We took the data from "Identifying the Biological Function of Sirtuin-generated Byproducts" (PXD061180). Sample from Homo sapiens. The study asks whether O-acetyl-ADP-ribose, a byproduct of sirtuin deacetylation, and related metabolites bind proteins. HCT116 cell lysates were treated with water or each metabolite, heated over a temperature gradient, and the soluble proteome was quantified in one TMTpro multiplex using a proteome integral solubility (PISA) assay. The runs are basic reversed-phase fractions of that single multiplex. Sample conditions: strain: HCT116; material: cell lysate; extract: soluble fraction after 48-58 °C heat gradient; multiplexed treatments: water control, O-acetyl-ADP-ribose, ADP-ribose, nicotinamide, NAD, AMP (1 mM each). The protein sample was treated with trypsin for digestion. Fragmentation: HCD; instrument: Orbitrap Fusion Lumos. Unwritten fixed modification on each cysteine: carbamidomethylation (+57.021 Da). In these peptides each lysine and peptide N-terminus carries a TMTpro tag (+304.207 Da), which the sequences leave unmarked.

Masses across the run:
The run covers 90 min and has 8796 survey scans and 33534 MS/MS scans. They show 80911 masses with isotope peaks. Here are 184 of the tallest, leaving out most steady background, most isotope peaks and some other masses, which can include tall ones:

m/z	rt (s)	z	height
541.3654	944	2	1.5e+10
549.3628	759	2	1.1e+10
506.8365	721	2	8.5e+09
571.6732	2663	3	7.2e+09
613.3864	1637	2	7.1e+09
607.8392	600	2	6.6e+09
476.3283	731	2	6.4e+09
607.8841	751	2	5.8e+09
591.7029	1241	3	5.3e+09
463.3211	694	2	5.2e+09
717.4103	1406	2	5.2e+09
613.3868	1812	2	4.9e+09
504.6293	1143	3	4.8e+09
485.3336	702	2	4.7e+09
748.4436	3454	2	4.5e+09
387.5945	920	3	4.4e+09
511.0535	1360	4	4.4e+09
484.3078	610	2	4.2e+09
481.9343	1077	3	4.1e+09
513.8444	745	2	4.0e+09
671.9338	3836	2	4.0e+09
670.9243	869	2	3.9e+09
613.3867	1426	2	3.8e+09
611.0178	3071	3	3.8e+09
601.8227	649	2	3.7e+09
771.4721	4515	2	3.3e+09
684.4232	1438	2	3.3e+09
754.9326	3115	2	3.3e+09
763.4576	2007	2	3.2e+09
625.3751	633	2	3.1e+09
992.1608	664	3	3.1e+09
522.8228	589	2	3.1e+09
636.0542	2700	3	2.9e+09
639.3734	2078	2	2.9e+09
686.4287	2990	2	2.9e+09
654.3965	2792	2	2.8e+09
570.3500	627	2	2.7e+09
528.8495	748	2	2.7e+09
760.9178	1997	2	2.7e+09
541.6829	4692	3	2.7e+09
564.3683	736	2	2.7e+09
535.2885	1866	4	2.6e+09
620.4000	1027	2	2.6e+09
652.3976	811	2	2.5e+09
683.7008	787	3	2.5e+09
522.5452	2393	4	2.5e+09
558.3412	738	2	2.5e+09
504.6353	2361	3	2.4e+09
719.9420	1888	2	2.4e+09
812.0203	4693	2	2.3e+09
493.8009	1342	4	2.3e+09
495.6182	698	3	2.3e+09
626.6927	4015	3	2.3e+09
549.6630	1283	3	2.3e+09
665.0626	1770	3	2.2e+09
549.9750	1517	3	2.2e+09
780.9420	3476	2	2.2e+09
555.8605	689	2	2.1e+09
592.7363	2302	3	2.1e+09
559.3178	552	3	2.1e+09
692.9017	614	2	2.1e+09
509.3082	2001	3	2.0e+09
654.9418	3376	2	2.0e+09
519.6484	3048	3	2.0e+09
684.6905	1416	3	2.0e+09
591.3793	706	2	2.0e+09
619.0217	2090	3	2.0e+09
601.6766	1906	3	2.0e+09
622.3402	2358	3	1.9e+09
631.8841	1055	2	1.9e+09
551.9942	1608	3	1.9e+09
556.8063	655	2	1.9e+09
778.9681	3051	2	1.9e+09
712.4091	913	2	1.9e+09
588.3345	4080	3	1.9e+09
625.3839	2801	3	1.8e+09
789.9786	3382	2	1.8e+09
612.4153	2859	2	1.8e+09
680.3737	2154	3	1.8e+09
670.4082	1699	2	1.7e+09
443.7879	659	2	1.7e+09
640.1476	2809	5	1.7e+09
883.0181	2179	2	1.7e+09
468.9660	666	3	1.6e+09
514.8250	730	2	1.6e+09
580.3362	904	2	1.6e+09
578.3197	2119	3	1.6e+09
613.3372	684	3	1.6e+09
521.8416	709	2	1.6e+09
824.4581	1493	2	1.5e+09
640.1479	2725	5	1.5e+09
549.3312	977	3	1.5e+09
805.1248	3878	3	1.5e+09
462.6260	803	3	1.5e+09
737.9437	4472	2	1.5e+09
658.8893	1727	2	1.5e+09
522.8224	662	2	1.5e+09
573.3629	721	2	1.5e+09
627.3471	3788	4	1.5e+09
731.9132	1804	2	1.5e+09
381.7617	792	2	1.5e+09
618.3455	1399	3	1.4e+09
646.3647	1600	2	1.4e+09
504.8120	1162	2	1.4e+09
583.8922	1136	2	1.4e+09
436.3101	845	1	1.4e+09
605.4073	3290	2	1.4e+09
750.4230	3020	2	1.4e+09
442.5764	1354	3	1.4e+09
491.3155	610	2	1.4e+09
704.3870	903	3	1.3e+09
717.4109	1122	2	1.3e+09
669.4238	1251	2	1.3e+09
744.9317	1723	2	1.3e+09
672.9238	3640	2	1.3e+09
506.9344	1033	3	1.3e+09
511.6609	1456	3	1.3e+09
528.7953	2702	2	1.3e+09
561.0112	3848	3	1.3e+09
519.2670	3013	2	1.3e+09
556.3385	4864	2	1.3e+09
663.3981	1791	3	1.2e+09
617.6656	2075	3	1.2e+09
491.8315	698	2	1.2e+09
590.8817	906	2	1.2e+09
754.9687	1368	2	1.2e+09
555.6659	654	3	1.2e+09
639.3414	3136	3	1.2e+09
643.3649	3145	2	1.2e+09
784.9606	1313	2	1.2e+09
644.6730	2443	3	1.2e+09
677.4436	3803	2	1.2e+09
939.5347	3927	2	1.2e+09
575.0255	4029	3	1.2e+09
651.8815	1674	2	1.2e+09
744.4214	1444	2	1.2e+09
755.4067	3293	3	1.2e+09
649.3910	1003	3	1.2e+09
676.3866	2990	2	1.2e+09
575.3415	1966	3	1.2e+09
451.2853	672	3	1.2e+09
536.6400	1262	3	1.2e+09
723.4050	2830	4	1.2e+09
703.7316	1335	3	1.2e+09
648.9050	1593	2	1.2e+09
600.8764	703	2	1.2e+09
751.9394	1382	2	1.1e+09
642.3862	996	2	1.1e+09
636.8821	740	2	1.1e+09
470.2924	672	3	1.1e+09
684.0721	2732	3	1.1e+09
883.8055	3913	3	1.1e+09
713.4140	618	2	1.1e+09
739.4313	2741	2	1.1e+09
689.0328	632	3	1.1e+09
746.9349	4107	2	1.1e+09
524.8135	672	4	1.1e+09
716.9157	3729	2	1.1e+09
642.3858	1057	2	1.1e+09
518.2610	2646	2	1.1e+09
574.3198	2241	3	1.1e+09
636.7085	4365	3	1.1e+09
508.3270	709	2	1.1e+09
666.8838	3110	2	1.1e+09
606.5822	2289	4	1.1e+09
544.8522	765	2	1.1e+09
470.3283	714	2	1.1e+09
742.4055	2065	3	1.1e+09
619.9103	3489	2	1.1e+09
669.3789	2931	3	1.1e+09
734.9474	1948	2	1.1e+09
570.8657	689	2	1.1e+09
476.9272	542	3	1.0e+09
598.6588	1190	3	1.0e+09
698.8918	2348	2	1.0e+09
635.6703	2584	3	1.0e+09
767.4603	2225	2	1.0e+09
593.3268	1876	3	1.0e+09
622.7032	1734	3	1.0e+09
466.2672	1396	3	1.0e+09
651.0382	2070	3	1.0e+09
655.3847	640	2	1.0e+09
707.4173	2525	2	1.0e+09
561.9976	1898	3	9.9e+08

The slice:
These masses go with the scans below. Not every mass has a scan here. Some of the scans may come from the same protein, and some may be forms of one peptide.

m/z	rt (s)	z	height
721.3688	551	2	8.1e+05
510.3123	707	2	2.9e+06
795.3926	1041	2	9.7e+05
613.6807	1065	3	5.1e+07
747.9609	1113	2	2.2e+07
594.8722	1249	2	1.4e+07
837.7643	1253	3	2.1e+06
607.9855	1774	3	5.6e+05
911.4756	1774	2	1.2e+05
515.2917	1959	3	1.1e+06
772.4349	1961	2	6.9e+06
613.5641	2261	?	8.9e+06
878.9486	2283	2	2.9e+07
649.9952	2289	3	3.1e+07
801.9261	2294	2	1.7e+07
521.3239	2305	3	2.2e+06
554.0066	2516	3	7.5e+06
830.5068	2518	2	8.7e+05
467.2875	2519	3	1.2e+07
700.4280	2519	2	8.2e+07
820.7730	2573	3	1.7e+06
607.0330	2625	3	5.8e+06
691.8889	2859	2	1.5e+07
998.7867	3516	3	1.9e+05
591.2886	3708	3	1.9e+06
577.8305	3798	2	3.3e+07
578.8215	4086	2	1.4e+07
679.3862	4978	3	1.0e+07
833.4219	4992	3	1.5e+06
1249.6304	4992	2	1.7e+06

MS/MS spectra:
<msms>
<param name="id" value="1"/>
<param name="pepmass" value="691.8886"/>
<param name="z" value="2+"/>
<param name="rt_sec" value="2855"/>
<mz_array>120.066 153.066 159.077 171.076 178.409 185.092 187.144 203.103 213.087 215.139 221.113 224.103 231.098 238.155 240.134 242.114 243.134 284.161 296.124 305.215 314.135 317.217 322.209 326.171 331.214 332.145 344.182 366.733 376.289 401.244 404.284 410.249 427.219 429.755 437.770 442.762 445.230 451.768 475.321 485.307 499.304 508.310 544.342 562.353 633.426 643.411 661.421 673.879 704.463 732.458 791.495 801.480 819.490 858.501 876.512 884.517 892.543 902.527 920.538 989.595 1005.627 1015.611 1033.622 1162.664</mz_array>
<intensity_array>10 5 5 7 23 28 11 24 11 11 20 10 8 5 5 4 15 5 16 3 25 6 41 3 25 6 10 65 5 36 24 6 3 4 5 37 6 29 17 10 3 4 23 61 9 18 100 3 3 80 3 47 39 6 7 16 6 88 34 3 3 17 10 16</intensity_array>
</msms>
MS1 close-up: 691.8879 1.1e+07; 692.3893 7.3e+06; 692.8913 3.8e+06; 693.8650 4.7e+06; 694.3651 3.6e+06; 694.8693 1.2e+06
Best candidate: VASVASTLETT 0.99
Interpreted peaks: y1+ 120.066 | y2+ 221.113 | b1+ 404.284 | b2+ 475.321 | b3+ 562.353 | b4+ 661.421 | b5+ 732.458 | b6+ 819.490 | b7+ 920.538 | b8+ 1033.622 | b9+ 1162.664 | y2-H2O+ 203.103 | y3-H2O+ 332.145 | y4-H2O+ 445.230 | b3-H2O+ 544.342 | b4-H2O+ 643.411 | b6-H2O+ 801.480 | b7-H2O+ 902.527 | b8-H2O+ 1015.611 | a1+ 376.289 | a4+ 633.426 | a5+ 704.463 | a6+ 791.495 | a7+ 892.543 | a8+ 1005.627 | internal AS 159.077 | internal TL-CO 187.144 | internal ET-H2O 213.087 | internal TL 215.139 | internal ET 231.098 | internal LE 243.134 | internal TLE-H2O 326.171 | internal TLE 344.182 | whole tag 305.215

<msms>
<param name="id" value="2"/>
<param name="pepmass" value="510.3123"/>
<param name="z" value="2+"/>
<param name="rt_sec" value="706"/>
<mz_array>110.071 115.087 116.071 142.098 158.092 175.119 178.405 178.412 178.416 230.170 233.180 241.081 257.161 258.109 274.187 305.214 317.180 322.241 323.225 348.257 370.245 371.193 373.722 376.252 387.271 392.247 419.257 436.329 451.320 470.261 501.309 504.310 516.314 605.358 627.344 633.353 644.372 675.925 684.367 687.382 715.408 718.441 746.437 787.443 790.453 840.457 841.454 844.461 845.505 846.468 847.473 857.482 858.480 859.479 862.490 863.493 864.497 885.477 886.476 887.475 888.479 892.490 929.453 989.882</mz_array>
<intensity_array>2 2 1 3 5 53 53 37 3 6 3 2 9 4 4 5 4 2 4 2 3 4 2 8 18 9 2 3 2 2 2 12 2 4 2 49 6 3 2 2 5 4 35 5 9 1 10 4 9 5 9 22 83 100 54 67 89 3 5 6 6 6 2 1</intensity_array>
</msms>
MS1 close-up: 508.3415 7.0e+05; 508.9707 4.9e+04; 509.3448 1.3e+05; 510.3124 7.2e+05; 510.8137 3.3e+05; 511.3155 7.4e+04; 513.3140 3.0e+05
Best candidate: AAGEIVR 0.98
Interpreted peaks: y1+ 175.119 | y2+ 274.187 | y3+ 387.271 | y4+ 516.314 | y6+ 644.372 | b1+ 376.252 | b3+ 504.310 | b4+ 633.353 | b5+ 746.437 | b6+ 845.505 | y1-NH3+ 158.092 | y2-NH3+ 257.161 | y3-NH3+ 370.245 | y6-NH3+ 627.344 | a1+ 348.257 | a4+ 605.358 | a5+ 718.441 | precursor-H2O++ 501.309 | internal AGE 258.109 | internal AGEI 371.193 | whole tag 305.214

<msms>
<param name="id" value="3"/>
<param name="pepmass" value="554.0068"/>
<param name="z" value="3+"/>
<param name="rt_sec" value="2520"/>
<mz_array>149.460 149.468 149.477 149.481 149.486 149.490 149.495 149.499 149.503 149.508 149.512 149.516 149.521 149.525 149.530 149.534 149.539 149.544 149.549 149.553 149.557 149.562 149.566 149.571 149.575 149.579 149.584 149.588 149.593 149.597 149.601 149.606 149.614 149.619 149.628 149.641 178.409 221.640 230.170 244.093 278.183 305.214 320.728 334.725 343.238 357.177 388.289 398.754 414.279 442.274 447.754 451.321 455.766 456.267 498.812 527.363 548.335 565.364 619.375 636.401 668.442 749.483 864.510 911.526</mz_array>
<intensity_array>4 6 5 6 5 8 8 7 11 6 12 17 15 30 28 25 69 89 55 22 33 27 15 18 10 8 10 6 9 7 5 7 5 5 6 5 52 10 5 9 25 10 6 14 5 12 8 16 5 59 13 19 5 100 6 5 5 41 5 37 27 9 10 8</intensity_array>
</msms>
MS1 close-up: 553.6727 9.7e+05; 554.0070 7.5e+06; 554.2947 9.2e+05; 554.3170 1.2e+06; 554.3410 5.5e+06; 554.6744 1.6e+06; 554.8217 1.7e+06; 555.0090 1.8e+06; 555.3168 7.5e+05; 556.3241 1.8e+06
Best candidate: HLLQDLANK 0.99
Interpreted peaks: y1+ 451.321 | y2+ 565.364 | y3+ 636.401 | y4+ 749.483 | y5+ 864.510 | b1+ 442.274 | b1++ 221.640 | b2++ 278.183 | b3+ 668.442 | b3++ 334.725 | b4++ 398.754 | b5+ 911.526 | b5++ 456.267 | y3-NH3+ 619.375 | b5-NH3++ 447.754 | a1+ 414.279 | a2+ 527.363 | internal LQD 357.177 | whole tag 305.214

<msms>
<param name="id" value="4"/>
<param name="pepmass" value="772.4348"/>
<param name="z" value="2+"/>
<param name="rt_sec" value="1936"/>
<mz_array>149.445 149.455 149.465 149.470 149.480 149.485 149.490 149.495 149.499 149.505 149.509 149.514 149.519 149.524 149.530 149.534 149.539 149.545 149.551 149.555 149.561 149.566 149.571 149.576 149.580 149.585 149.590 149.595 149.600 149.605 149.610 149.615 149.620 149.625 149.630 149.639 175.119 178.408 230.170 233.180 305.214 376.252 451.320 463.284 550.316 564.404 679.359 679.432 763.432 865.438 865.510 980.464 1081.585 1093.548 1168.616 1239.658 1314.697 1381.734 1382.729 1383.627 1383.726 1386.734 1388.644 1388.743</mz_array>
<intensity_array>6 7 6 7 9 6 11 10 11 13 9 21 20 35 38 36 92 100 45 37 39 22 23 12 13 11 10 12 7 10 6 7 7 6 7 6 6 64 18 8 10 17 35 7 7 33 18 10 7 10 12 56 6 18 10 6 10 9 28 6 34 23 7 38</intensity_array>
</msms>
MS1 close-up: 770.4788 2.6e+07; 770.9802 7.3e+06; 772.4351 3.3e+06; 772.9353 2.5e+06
Best candidate: ASSEWDIK 0.99
Interpreted peaks: y1+ 451.320 | y2+ 564.404 | y3+ 679.432 | y4+ 865.510 | y6+ 1081.585 | y7+ 1168.616 | b1+ 376.252 | b2+ 463.284 | b3+ 550.316 | b4+ 679.359 | b5+ 865.438 | b6+ 980.464 | b7+ 1093.548 | precursor-H2O++ 763.432 | whole tag 305.214

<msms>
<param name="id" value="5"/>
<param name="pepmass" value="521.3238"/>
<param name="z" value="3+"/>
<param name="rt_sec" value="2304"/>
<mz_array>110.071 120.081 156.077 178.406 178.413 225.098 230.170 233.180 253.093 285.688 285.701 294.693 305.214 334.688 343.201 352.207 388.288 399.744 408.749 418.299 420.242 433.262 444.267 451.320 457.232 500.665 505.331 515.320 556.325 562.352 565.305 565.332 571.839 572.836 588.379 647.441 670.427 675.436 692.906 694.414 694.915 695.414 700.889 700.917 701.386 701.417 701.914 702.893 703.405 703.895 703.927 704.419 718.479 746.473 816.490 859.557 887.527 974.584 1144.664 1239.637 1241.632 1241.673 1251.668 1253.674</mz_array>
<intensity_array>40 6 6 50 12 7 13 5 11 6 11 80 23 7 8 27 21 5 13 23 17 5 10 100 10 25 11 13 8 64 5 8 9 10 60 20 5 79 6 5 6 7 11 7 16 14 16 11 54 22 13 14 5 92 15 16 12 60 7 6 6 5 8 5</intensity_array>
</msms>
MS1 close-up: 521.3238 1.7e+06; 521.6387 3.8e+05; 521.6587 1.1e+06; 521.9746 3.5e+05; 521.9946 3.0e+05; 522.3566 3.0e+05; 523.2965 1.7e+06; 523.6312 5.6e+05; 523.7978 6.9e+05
Best candidate: LSGLALDHK 0.99
Interpreted peaks: y1+ 451.320 | y2+ 588.379 | y2++ 294.693 | y3+ 703.405 | y3++ 352.207 | y4+ 816.490 | y4++ 408.749 | y5+ 887.527 | y5++ 444.267 | y8+ 1144.664 | y8++ 572.836 | b1+ 418.299 | b2+ 505.331 | b3+ 562.352 | b4+ 675.436 | b5+ 746.473 | b6+ 859.557 | b7+ 974.584 | b8++ 556.325 | y3-H2O++ 343.201 | y4-H2O++ 399.744 | a4+ 647.441 | a5+ 718.479 | precursor-H2O+++ 515.320 | internal DH-CO 225.098 | internal DH 253.093 | imm(H) 110.071 | whole tag 305.214

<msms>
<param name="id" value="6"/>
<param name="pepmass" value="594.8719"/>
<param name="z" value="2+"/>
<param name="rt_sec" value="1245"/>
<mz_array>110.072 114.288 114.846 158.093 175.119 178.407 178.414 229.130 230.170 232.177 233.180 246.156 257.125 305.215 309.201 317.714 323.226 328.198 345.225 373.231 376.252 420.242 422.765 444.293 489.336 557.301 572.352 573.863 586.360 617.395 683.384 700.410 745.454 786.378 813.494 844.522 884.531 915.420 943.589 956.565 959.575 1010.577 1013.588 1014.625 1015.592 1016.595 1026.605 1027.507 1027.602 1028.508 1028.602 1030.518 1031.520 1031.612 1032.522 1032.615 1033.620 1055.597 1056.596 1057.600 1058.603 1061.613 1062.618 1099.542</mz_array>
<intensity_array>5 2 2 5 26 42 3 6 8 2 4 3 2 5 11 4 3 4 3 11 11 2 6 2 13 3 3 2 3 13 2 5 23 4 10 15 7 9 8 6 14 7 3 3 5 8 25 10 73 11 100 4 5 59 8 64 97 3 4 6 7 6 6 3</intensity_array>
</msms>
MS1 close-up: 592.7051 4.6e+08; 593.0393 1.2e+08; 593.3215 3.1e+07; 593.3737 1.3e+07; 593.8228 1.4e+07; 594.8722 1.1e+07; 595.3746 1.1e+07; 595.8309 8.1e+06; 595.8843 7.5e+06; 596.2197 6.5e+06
Best candidate: ALQQVVAR 0.99
Interpreted peaks: y1+ 175.119 | y2+ 246.156 | y3+ 345.225 | y4+ 444.293 | y5+ 572.352 | y6+ 700.410 | y7+ 813.494 | b1+ 376.252 | b2+ 489.336 | b3+ 617.395 | b4+ 745.454 | b5+ 844.522 | b6+ 943.589 | b7+ 1014.625 | y1-NH3+ 158.093 | y2-NH3+ 229.130 | y3-NH3+ 328.198 | y6-NH3+ 683.384 | precursor-NH3++ 586.360 | whole tag 305.215

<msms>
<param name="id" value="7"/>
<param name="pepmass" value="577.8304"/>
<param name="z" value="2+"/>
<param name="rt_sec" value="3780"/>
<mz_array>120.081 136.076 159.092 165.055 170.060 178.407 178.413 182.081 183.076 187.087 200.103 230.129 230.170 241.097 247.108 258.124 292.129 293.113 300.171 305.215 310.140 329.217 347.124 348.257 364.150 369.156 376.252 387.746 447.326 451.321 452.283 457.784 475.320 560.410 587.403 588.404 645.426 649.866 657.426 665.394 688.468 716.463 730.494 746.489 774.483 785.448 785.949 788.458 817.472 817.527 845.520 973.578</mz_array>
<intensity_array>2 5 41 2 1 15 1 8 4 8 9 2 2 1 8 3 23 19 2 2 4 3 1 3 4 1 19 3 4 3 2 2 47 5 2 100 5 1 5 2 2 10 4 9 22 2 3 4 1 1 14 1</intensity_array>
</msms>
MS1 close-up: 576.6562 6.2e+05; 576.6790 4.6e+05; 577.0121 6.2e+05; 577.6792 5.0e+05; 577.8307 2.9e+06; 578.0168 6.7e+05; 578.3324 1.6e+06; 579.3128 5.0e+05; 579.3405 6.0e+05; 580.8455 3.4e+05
Best candidate: AVLWAQY 0.99
Interpreted peaks: y1+ 182.081 | y2+ 310.140 | b1+ 376.252 | b2+ 475.320 | b3+ 588.404 | b4+ 774.483 | b5+ 845.520 | b6+ 973.578 | y2-H2O+ 292.129 | y2-NH3+ 293.113 | y3-NH3+ 364.150 | a1+ 348.257 | a2+ 447.326 | a3+ 560.410 | a4+ 746.489 | a5+ 817.527 | internal AQ 200.103 | internal WA-CO 230.129 | internal WA 258.124 | internal LW 300.171 | imm(Y) 136.076 | imm(W) 159.092 | whole tag 305.215

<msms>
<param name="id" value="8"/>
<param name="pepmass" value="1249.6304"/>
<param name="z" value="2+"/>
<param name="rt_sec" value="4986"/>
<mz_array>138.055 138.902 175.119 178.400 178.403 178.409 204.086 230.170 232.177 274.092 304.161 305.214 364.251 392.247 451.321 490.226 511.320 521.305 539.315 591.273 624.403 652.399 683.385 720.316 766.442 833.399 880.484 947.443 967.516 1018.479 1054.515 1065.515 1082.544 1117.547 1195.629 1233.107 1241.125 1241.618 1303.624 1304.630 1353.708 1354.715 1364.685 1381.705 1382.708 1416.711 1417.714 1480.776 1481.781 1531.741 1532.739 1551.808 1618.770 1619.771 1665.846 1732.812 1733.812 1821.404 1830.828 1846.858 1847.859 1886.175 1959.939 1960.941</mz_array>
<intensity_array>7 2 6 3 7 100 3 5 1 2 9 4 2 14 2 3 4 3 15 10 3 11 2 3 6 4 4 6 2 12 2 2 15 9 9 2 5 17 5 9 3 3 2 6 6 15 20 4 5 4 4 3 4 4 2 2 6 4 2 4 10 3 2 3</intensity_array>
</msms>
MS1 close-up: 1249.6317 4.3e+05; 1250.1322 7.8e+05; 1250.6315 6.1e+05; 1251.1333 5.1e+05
Best candidate: SFINNSDLWVANIETGEER 0.99
Interpreted peaks: y1+ 175.119 | y2+ 304.161 | y4+ 490.226 | y5+ 591.273 | y6+ 720.316 | y7+ 833.399 | y8+ 947.443 | y9+ 1018.479 | y10+ 1117.547 | y11+ 1303.624 | y12+ 1416.711 | y13+ 1531.741 | y14+ 1618.770 | y15+ 1732.812 | y16+ 1846.858 | y17+ 1959.939 | b1+ 392.247 | b2+ 539.315 | b3+ 652.399 | b4+ 766.442 | b5+ 880.484 | b6+ 967.516 | b7+ 1082.544 | b8+ 1195.629 | b9+ 1381.705 | b10+ 1480.776 | b11+ 1551.808 | b12+ 1665.846 | b2-H2O+ 521.305 | b7-NH3+ 1065.515 | b9-NH3+ 1364.685 | a1+ 364.251 | a2+ 511.320 | a3+ 624.403 | a9+ 1353.708 | precursor-NH3++ 1241.125 | whole tag 305.214 | a9+ isotope 1354.715 | b9+ isotope 1382.708 | y12+ isotope 1417.714 | b10+ isotope 1481.781 | y13+ isotope 1532.739 | y14+ isotope 1619.771 | y17+ isotope 1960.941

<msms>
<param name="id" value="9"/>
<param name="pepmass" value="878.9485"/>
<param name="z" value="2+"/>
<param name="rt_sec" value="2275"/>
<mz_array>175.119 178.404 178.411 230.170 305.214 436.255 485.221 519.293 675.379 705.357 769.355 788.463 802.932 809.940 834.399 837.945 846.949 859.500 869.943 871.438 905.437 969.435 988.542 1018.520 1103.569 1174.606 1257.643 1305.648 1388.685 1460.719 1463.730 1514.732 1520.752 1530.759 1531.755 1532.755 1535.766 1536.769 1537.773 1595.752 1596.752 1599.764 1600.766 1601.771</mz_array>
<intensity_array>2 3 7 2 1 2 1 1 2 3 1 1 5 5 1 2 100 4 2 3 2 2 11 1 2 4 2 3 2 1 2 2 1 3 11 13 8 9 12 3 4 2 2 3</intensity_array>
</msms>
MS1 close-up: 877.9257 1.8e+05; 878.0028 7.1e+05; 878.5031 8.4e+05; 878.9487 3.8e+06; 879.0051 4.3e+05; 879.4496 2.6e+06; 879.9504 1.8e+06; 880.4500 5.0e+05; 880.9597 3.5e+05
Best candidate: M[Oxidation]MADEALGSGLVSR 0.65; alternatively MM[Oxidation]ADEALGSGLVSR 0.25
The doubt is over which residue is modified.
Interpreted peaks (first sequence): y1+ 175.119 | y7+ 675.379 | y8+ 788.463 | y9+ 859.500 | y10+ 988.542 | y11+ 1103.569 | y12+ 1174.606 | y13+ 1305.648 | b4+ 769.355 | b6+ 969.435 | b2-CH4SO+ 519.293 | b4-CH4SO+ 705.357 | b5-CH4SO+ 834.399 | b6-CH4SO+ 905.437 | b7-CH4SO+ 1018.520 | precursor-CH4SO++ 846.949 | precursor-H2O++ 869.943 | whole tag 305.214

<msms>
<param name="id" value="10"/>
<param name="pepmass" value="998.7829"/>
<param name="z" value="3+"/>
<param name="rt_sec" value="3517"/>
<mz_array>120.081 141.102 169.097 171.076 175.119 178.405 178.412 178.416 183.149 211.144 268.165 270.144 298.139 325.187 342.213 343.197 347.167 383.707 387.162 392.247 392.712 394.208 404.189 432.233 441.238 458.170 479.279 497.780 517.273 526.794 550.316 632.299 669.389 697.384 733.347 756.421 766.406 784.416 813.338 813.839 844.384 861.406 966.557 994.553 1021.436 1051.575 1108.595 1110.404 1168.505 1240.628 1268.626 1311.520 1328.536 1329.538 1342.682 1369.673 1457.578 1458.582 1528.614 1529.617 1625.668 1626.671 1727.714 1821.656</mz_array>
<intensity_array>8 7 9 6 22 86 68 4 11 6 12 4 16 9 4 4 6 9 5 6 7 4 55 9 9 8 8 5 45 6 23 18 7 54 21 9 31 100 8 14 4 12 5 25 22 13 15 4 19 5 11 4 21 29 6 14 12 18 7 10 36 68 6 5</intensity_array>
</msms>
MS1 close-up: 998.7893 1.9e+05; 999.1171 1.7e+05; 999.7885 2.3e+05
Best candidate: SSAFSPLGGCTPAECFCQTDIGGDR 0.99
Interpreted peaks: y1+ 175.119 | y3+ 347.167 | y4+ 404.189 | y5+ 517.273 | y6+ 632.299 | y7+ 733.347 | y8+ 861.406 | y9+ 1021.436 | y10+ 1168.505 | y11+ 1328.536 | y12+ 1457.578 | y13+ 1528.614 | y14+ 1625.668 | y14++ 813.338 | b1+ 392.247 | b2+ 479.279 | b3+ 550.316 | b4+ 697.384 | b5+ 784.416 | b7+ 994.553 | b8+ 1051.575 | b9+ 1108.595 | b10+ 1268.626 | b11+ 1369.673 | y4-NH3+ 387.162 | y8-NH3+ 844.384 | y11-NH3+ 1311.520 | b5-H2O+ 766.406 | a4+ 669.389 | a5+ 756.421 | a7+ 966.557 | a10+ 1240.628 | internal PA-CO 141.102 | internal PA 169.097 | internal PL-CO 183.149 | internal PL 211.144 | internal PLG 268.165 | internal TPA 270.144 | internal PAE 298.139 | internal PLGG 325.187 | internal PAEC 458.170 | imm(F) 120.081 | y14++ isotope 813.839 | y11+ isotope 1329.538 | y12+ isotope 1458.582 | y13+ isotope 1529.617 | y14+ isotope 1626.671

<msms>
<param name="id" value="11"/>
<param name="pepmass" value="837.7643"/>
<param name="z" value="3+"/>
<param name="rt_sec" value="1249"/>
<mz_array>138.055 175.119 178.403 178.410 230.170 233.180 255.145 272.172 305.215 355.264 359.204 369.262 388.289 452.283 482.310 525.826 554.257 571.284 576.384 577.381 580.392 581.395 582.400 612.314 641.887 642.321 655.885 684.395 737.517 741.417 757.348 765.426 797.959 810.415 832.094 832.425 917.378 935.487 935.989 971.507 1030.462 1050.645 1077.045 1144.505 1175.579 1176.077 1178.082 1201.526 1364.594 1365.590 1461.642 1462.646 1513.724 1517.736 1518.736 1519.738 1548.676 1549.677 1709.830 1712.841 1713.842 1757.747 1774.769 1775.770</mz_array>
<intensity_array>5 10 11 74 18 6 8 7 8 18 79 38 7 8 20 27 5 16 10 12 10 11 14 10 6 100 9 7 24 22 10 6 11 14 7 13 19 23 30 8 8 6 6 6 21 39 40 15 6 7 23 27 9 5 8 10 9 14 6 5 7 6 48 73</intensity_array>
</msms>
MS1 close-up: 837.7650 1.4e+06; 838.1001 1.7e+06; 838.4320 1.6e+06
Best candidate: KPESPYGNLCDAPDSPR 0.99
Interpreted peaks: y1+ 175.119 | y2+ 272.172 | y3+ 359.204 | y5+ 571.284 | y6+ 642.321 | y7+ 757.348 | y8+ 917.378 | y9+ 1030.462 | y10+ 1144.505 | y11+ 1201.526 | y12+ 1364.594 | y13+ 1461.642 | y14+ 1548.676 | y16+ 1774.769 | b1+ 737.517 | b1++ 369.262 | b3++ 482.310 | b4+ 1050.645 | b4++ 525.826 | b6++ 655.885 | b7++ 684.395 | b8++ 741.417 | b9++ 797.959 | b11++ 935.487 | b14++ 1077.045 | y2-NH3+ 255.145 | y5-NH3+ 554.257 | y16-NH3+ 1757.747 | precursor-NH3+++ 832.094 | whole tag 305.215 | precursor-NH3+++ isotope 832.425 | b11++ isotope 935.989 | y12+ isotope 1365.590 | y13+ isotope 1462.646 | y14+ isotope 1549.677 | y16+ isotope 1775.770

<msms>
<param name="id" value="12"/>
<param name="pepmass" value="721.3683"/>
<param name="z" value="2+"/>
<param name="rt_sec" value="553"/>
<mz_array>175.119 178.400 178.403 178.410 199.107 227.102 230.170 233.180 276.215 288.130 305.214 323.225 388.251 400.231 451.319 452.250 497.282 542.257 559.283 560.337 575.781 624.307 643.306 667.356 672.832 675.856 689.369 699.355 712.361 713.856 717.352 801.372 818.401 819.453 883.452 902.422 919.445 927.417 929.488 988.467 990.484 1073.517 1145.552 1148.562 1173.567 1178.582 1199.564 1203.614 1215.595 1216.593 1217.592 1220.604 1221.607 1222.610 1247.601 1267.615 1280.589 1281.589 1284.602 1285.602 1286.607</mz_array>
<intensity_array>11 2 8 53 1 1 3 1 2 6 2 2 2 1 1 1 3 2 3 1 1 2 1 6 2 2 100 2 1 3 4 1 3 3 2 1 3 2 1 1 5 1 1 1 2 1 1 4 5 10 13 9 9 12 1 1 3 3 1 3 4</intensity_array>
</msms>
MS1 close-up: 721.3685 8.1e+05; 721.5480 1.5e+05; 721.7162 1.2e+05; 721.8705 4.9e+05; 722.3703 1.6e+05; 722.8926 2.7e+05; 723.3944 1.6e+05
Best candidate: M[Oxidation]ATTGTPTADR 0.90
Interpreted peaks: y1+ 175.119 | y5+ 559.283 | y7+ 717.352 | y8+ 818.401 | y9+ 919.445 | y10+ 990.484 | b1+ 452.250 | b6+ 883.452 | b10+ 1267.615 | y5-NH3+ 542.257 | y6-NH3+ 643.306 | y8-NH3+ 801.372 | y9-NH3+ 902.422 | b3-CH4SO+ 560.337 | b6-CH4SO+ 819.453 | b10-CH4SO+ 1203.614 | precursor-CH4SO++ 689.369 | precursor-H2O++ 712.361 | whole tag 305.214

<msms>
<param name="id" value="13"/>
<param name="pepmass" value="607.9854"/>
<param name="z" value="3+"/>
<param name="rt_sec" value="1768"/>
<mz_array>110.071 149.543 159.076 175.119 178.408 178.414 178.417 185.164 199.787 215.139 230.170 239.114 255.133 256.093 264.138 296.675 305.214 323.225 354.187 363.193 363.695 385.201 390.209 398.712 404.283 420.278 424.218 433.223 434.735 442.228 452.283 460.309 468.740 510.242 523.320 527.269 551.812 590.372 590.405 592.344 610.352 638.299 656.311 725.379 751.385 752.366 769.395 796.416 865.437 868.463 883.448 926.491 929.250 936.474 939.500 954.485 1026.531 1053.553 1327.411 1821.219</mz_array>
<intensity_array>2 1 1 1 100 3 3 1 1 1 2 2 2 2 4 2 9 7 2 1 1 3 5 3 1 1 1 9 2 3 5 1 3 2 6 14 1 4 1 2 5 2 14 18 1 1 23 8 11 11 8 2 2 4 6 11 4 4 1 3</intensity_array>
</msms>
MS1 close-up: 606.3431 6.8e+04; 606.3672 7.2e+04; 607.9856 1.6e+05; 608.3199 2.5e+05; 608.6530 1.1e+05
Best candidate: FASDASAVIEHTNR 0.99
Interpreted peaks: y1+ 175.119 | y3+ 390.209 | y4+ 527.269 | y4++ 264.138 | y5+ 656.311 | y6+ 769.395 | y6++ 385.201 | y7+ 868.463 | y7++ 434.735 | y8+ 939.500 | y9+ 1026.531 | b1+ 452.283 | b2+ 523.320 | b3+ 610.352 | b4+ 725.379 | b5+ 796.416 | b6+ 883.448 | b7+ 954.485 | b8+ 1053.553 | y4-NH3+ 510.242 | y4-H2O++ 255.133 | y5-H2O+ 638.299 | y6-H2O+ 751.385 | y6-NH3+ 752.366 | b3-H2O+ 592.344 | b6-H2O+ 865.437 | b7-H2O+ 936.474 | a7+ 926.491 | internal AS 159.076 | internal HT 239.114 | imm(H) 110.071 | whole tag 305.214

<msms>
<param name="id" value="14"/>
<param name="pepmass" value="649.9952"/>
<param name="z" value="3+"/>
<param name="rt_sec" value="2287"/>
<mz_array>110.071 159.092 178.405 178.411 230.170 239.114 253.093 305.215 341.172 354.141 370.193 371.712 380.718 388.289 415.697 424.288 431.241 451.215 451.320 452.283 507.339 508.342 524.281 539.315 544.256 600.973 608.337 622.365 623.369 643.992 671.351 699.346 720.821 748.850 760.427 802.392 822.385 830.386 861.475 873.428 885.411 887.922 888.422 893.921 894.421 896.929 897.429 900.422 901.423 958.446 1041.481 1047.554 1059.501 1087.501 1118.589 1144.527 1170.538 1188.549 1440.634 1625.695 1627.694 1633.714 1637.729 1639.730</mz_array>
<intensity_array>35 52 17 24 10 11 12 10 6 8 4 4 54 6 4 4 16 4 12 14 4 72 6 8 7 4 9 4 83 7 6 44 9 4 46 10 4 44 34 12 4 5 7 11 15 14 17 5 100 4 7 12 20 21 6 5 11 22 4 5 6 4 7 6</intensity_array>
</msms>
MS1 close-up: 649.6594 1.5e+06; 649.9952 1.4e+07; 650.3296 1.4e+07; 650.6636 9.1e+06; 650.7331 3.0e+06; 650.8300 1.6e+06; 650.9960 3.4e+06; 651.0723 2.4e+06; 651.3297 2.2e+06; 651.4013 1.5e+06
Best candidate: FSCMAWTHDGK 0.99
Interpreted peaks: y1+ 451.320 | y2+ 508.342 | y3+ 623.369 | y4+ 760.427 | y4++ 380.718 | y5+ 861.475 | y5++ 431.241 | y6+ 1047.554 | y6++ 524.281 | y7+ 1118.589 | y10++ 748.850 | b1+ 452.283 | b2+ 539.315 | b3+ 699.346 | b4+ 830.386 | b5+ 901.423 | b6+ 1087.501 | b7+ 1188.549 | b9+ 1440.634 | b9++ 720.821 | y4-H2O++ 371.712 | b7-H2O+ 1170.538 | a1+ 424.288 | a3+ 671.351 | a4+ 802.392 | a5+ 873.428 | a6+ 1059.501 | precursor-H2O+++ 643.992 | internal TH 239.114 | internal HD 253.093 | internal THD 354.141 | imm(H) 110.071 | imm(W) 159.092 | whole tag 305.215

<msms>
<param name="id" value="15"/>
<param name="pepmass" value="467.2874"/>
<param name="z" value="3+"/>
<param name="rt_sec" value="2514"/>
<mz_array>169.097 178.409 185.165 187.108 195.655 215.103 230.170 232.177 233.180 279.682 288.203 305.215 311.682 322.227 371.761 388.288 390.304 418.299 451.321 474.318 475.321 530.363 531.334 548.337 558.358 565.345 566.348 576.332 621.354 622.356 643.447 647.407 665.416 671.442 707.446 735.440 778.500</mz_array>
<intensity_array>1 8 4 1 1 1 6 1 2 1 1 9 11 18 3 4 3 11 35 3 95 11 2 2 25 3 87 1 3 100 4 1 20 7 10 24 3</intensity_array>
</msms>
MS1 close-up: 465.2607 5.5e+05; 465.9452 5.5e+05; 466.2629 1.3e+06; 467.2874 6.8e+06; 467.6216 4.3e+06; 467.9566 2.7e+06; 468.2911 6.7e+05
Best candidate: LGM[Oxidation]IVDK 0.99
Interpreted peaks: y1+ 451.321 | y2+ 566.348 | y3+ 665.416 | y4+ 778.500 | b1+ 418.299 | b2+ 475.321 | b3+ 622.356 | b4+ 735.440 | y2-H2O+ 548.337 | y3-H2O+ 647.407 | b3-CH4SO+ 558.358 | b4-CH4SO+ 671.442 | a1+ 390.304 | a4+ 707.446 | internal VD-CO 187.108 | internal VD 215.103 | whole tag 305.215

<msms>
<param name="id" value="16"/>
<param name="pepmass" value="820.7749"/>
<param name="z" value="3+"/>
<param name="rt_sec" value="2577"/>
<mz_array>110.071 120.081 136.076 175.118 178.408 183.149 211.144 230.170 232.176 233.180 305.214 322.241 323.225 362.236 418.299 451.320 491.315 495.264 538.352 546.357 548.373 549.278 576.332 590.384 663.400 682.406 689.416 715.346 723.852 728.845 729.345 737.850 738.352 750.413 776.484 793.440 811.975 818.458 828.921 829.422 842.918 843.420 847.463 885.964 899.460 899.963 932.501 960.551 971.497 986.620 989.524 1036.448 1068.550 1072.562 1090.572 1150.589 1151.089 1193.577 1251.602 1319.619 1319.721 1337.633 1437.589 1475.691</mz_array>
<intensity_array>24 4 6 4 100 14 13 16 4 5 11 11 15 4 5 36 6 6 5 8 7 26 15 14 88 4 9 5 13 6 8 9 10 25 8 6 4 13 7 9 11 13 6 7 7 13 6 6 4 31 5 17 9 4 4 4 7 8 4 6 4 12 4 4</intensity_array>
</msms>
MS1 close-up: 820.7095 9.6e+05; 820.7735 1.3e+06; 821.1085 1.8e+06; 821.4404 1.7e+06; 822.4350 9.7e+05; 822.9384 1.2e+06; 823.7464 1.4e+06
Best candidate: GVDLENGTCSHPLIPDK 0.99
Interpreted peaks: y1+ 451.320 | y3+ 663.400 | y4+ 776.484 | y6+ 986.620 | b1+ 362.236 | b3+ 576.332 | b4+ 689.416 | b5+ 818.458 | b6+ 932.501 | b7+ 989.524 | b8+ 1090.572 | b10+ 1337.633 | b11++ 737.850 | b13++ 842.918 | b14++ 899.460 | b8-H2O+ 1072.562 | b10-H2O+ 1319.619 | b11-H2O++ 728.845 | imm(H) 110.071 | whole tag 305.214 | b11-H2O++ isotope 729.345 | b11++ isotope 738.352 | b13++ isotope 843.420 | b14++ isotope 899.963

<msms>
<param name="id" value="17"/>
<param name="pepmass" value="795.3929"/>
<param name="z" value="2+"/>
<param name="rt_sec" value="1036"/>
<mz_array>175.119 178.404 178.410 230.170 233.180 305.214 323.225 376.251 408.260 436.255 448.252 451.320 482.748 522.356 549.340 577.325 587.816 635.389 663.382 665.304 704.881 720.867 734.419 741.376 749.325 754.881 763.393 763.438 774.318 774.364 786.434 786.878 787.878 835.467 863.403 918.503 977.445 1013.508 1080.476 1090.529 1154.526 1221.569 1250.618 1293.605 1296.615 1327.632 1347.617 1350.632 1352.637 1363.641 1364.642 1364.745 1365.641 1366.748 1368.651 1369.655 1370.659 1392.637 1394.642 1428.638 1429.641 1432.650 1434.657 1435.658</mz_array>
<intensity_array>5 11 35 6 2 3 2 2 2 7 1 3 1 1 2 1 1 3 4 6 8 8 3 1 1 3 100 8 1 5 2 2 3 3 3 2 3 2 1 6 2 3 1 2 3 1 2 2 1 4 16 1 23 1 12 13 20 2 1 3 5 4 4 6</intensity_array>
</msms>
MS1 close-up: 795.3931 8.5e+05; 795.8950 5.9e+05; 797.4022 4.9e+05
Best candidate: MLNATM[Oxidation]CATTR 0.85
Interpreted peaks: y1+ 175.119 | y4+ 448.252 | y10+ 1154.526 | b1+ 436.255 | b2+ 549.340 | b3+ 663.382 | b4+ 734.419 | b5+ 835.467 | y8-CH4SO+ 863.403 | y9-CH4SO+ 977.445 | y10-CH4SO+ 1090.529 | b6-CH4SO+ 918.503 | b9-CH4SO+ 1250.618 | b9-H2O+ 1296.615 | a1+ 408.260 | a3+ 635.389 | precursor-CH4SO++ 763.393 | precursor-NH3++ 786.878 | whole tag 305.214

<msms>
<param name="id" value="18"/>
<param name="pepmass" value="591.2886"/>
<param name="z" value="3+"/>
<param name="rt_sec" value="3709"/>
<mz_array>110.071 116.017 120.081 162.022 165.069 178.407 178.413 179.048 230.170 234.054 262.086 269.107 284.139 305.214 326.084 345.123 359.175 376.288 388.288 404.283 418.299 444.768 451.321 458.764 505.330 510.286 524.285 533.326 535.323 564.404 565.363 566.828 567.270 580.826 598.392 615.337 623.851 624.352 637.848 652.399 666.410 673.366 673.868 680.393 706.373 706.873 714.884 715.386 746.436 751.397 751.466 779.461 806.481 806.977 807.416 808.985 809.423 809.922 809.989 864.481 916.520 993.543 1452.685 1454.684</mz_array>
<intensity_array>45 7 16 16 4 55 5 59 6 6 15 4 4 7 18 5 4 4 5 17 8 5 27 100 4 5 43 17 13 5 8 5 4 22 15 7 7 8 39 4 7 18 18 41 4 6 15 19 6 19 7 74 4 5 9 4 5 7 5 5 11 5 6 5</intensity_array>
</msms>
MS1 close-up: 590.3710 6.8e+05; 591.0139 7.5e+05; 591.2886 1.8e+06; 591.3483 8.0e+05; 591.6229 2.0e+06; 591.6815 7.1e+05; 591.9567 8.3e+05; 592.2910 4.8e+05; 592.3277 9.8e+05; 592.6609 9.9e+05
Best candidate: VEFVHMLNATM[Oxidation]C 0.99
Interpreted peaks: y1+ 179.048 | y2+ 326.084 | b1+ 404.283 | b2+ 533.326 | b3+ 680.393 | b4+ 779.461 | b5+ 916.520 | b5++ 458.764 | b6++ 524.285 | b7++ 580.826 | b8++ 637.848 | b9++ 673.366 | y2-CH4SO+ 262.086 | b10-H2O++ 714.884 | a1+ 376.288 | a2+ 505.330 | a3+ 652.399 | a4+ 751.466 | internal HM 269.107 | internal MLN 359.175 | imm(H) 110.071 | imm(F) 120.081 | whole tag 305.214 | b9++ isotope 673.868 | b10-H2O++ isotope 715.386

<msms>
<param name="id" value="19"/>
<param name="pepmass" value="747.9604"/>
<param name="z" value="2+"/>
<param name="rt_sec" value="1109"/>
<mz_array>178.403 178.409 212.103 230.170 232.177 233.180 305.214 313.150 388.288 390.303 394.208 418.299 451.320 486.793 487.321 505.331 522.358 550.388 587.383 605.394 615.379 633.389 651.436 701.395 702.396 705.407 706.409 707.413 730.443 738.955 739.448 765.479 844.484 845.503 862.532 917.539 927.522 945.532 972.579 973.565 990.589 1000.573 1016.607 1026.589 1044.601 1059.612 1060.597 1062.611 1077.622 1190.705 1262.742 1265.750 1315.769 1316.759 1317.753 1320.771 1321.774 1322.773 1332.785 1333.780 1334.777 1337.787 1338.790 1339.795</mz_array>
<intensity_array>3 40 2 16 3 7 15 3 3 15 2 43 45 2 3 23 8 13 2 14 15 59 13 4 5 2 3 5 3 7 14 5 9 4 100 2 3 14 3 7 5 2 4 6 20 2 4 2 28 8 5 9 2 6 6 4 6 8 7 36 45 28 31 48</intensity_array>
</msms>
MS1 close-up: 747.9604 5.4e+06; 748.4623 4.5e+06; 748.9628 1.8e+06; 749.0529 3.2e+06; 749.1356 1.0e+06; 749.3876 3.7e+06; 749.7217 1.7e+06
Best candidate: LSQPNTVK 0.99
Interpreted peaks: y1+ 451.320 | y2+ 550.388 | y3+ 651.436 | y4+ 765.479 | y5+ 862.532 | y6+ 990.589 | y7+ 1077.622 | b1+ 418.299 | b2+ 505.331 | b3+ 633.389 | b4+ 730.443 | b5+ 844.484 | b6+ 945.532 | b7+ 1044.601 | y5-NH3+ 845.503 | y6-H2O+ 972.579 | y6-NH3+ 973.565 | y6-H2O++ 486.793 | y7-H2O+ 1059.612 | y7-NH3+ 1060.597 | b2-H2O+ 487.321 | b3-H2O+ 615.379 | b6-H2O+ 927.522 | b7-H2O+ 1026.589 | a1+ 390.303 | a3+ 605.394 | a6+ 917.539 | a7+ 1016.607 | precursor-H2O++ 738.955 | precursor-NH3++ 739.448 | internal PN 212.103 | internal SQP 313.150 | whole tag 305.214

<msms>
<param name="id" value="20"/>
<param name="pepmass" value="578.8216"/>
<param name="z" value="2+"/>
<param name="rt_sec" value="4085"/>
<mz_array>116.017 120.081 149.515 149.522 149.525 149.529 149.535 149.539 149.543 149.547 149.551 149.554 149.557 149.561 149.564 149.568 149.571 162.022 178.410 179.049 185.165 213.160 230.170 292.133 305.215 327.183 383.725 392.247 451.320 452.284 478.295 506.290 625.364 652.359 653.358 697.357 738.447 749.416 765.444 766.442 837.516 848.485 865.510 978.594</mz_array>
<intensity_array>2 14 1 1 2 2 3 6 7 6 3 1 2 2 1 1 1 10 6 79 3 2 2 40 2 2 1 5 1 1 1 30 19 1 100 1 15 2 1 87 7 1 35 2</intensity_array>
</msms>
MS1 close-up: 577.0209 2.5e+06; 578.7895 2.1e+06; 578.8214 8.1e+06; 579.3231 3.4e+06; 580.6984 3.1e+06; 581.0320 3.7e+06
Best candidate: SNFLVLC 0.99
Interpreted peaks: y1+ 179.049 | y2+ 292.133 | b1+ 392.247 | b2+ 506.290 | b3+ 653.358 | b4+ 766.442 | b5+ 865.510 | b6+ 978.594 | b4-NH3+ 749.416 | b5-NH3+ 848.485 | a2+ 478.295 | a3+ 625.364 | a4+ 738.447 | a5+ 837.516 | internal LV-CO 185.165 | internal LV 213.160 | imm(F) 120.081 | whole tag 305.215

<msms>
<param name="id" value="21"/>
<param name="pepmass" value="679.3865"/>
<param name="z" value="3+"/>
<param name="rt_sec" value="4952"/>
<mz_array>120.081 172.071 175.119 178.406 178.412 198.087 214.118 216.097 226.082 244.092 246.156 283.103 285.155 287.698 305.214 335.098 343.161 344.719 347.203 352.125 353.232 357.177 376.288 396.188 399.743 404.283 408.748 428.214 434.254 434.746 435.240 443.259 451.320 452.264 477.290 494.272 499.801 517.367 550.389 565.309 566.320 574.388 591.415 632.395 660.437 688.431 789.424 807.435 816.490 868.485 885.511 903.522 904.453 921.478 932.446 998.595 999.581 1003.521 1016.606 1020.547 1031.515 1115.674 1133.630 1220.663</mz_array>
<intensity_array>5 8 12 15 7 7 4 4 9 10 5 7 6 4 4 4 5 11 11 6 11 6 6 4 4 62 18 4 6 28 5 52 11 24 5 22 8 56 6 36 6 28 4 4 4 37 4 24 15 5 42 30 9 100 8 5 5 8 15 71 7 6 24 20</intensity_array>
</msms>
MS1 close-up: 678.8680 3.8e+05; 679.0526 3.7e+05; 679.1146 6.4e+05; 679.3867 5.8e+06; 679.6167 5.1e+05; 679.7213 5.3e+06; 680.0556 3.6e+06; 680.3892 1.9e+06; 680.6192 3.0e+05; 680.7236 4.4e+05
Best candidate: VIGNQSLVNELAFTAR 0.99
Interpreted peaks: y1+ 175.119 | y2+ 246.156 | y3+ 347.203 | y4+ 494.272 | y5+ 565.309 | y7+ 807.435 | y8+ 921.478 | y9+ 1020.547 | y10+ 1133.630 | y11+ 1220.663 | b1+ 404.283 | b2+ 517.367 | b3+ 574.388 | b4+ 688.431 | b5+ 816.490 | b6+ 903.522 | b7+ 1016.606 | b8+ 1115.674 | y7-H2O+ 789.424 | y8-NH3+ 904.453 | y9-NH3+ 1003.521 | b6-H2O+ 885.511 | b7-H2O+ 998.595 | b7-NH3+ 999.581 | a1+ 376.288 | a4+ 660.437 | internal GN 172.071 | internal QS-H2O 198.087 | internal VN 214.118 | internal QS 216.097 | internal NE-H2O 226.082 | internal NE 244.092 | internal IGN 285.155 | internal VNE 343.161 | internal NEL 357.177 | internal NELA 428.214 | imm(F) 120.081 | whole tag 305.214

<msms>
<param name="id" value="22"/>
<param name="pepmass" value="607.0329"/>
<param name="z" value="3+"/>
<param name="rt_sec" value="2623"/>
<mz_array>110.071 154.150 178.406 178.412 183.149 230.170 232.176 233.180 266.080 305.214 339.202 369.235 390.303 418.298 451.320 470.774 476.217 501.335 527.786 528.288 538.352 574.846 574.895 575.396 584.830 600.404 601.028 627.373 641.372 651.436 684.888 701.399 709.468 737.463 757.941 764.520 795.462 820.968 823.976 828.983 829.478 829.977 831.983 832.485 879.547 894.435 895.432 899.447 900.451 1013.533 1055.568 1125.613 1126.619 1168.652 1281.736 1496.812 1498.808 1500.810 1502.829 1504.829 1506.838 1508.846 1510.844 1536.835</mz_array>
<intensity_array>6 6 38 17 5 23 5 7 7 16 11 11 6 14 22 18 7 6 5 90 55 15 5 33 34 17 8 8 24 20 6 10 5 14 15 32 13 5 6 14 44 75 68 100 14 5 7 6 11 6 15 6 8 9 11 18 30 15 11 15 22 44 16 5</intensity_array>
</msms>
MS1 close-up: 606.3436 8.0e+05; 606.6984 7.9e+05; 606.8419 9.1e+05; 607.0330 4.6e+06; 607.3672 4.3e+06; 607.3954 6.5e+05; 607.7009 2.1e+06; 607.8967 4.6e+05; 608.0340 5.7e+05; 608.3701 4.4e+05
Best candidate: IDFIFS[Formyl]LLSK 0.90
Interpreted peaks: y1+ 451.320 | y2+ 538.352 | y3+ 651.436 | y4+ 764.520 | y5+ 879.547 | y9++ 701.399 | b1+ 418.298 | b6+ 1055.568 | b7+ 1168.652 | b8+ 1281.736 | a1+ 390.303 | precursor-H2O+++ 601.028 | whole tag 305.214

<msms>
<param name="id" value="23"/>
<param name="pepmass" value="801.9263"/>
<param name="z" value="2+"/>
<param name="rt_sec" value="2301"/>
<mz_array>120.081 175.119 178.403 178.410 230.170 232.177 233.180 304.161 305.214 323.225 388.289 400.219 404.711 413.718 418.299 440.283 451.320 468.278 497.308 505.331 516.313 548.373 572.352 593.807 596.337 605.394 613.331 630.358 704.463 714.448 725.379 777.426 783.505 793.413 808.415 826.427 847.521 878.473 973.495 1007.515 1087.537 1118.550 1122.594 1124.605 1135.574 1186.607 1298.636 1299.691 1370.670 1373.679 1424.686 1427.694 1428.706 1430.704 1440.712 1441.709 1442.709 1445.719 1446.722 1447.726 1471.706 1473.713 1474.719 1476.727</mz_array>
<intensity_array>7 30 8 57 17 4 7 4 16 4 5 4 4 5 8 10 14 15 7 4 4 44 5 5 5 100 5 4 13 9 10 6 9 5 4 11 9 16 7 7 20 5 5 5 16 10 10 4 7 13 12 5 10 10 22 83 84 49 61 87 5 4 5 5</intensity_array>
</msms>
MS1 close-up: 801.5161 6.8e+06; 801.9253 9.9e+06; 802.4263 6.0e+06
Best candidate: YQETFNVIER 0.99
Interpreted peaks: y1+ 175.119 | y2+ 304.161 | y4+ 516.313 | y5+ 630.358 | y6+ 777.426 | y7+ 878.473 | y8+ 1007.515 | y9+ 1135.574 | b1+ 468.278 | b2+ 596.337 | b3+ 725.379 | b4+ 826.427 | b5+ 973.495 | b6+ 1087.537 | b7+ 1186.607 | b8+ 1299.691 | y3-NH3+ 400.219 | y5-NH3+ 613.331 | y9-NH3+ 1118.550 | b4-H2O+ 808.415 | a1+ 440.283 | precursor-NH3++ 793.413 | imm(F) 120.081 | whole tag 305.214

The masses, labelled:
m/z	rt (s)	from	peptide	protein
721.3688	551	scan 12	M[Oxidation]ATTGTPTADR	DPP9
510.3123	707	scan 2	AAGEIVR	DPP9
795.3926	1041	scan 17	MLNATM[Oxidation]CATTR	SARS1
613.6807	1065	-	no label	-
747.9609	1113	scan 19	LSQPNTVK	PPM1G
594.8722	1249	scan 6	ALQQVVAR	GFPT1
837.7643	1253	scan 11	KPESPYGNLCDAPDSPR	AKAP11
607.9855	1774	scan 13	FASDASAVIEHTNR	GFPT1
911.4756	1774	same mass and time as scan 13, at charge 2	FASDASAVIEHTNR	GFPT1
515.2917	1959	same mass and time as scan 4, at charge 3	ASSEWDIK	AKAP11
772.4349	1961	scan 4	ASSEWDIK	AKAP11
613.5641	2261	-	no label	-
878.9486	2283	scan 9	M[Oxidation]MADEALGSGLVSR (site uncertain)	ECH1
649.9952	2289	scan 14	FSCMAWTHDGK	PREP
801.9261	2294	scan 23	YQETFNVIER	ECH1
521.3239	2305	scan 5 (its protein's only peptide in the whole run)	LSGLALDHK	SLC43A1 (rests on one peptide)
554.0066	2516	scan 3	HLLQDLANK	IARS2
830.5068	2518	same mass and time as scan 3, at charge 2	HLLQDLANK	IARS2
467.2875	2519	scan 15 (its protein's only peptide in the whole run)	LGM[Oxidation]IVDK	CALU (or a close relative) (rests on one peptide)
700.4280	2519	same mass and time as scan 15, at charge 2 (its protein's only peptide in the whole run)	LGM[Oxidation]IVDK	CALU (or a close relative) (rests on one peptide)
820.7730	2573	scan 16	GVDLENGTCSHPLIPDK	IARS2
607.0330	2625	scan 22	IDFIFS[Formyl]LLSK	AKAP11
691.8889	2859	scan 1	VASVASTLETT	IARS2
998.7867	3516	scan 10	SSAFSPLGGCTPAECFCQTDIGGDR	AKAP11
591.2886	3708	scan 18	VEFVHMLNATM[Oxidation]C	SARS1
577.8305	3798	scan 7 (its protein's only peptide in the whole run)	AVLWAQY	ATG16L1 (rests on one peptide)
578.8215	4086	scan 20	SNFLVLC	PREP
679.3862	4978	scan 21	VIGNQSLVNELAFTAR	ECH1
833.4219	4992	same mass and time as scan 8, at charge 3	SFINNSDLWVANIETGEER	DPP9
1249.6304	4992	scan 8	SFINNSDLWVANIETGEER	DPP9

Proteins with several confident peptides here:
- Scans 1, 3 and 16: 3 peptides of Isoleucine--tRNA ligase, mitochondrial (IARS2, Q9NSE4). These scans cover residues 337-347, 356-372 and 761-769 of its 1012 residues.
- Scans 2, 8 and 12: 3 peptides of Dipeptidyl peptidase 9 (DPP9, Q86TI2). These scans cover residues 1-11, 202-220 and 534-540 of its 863 residues.
- Scans 4, 10, 11 and 22: 4 peptides of A-kinase anchor protein 11 (AKAP11, Q9UKA4). These scans cover residues 138-147, 419-435, 452-476 and 1111-1118 of its 1901 residues.
- Scans 6 and 13: 2 peptides of Glutamine--fructose-6-phosphate aminotransferase [isomerizing] 1 (GFPT1, Q06210). These scans cover residues 277-290 and 623-630 of its 699 residues.
- Scans 9, 21 and 23: 3 peptides of Delta(3,5)-Delta(2,4)-dienoyl-CoA isomerase, mitochondrial (ECH1, Q13011). These scans cover residues 149-158, 215-230 and 232-245 of its 328 residues.
- Scans 14 and 20: 2 peptides of Prolyl endopeptidase (PREP, P48147). These scans cover residues 173-183 and 346-352 of its 710 residues.
- Scans 17 and 18: 2 peptides of Serine--tRNA ligase, cytoplasmic (SARS1, P49591). These scans cover residues 420-435 of its 514 residues.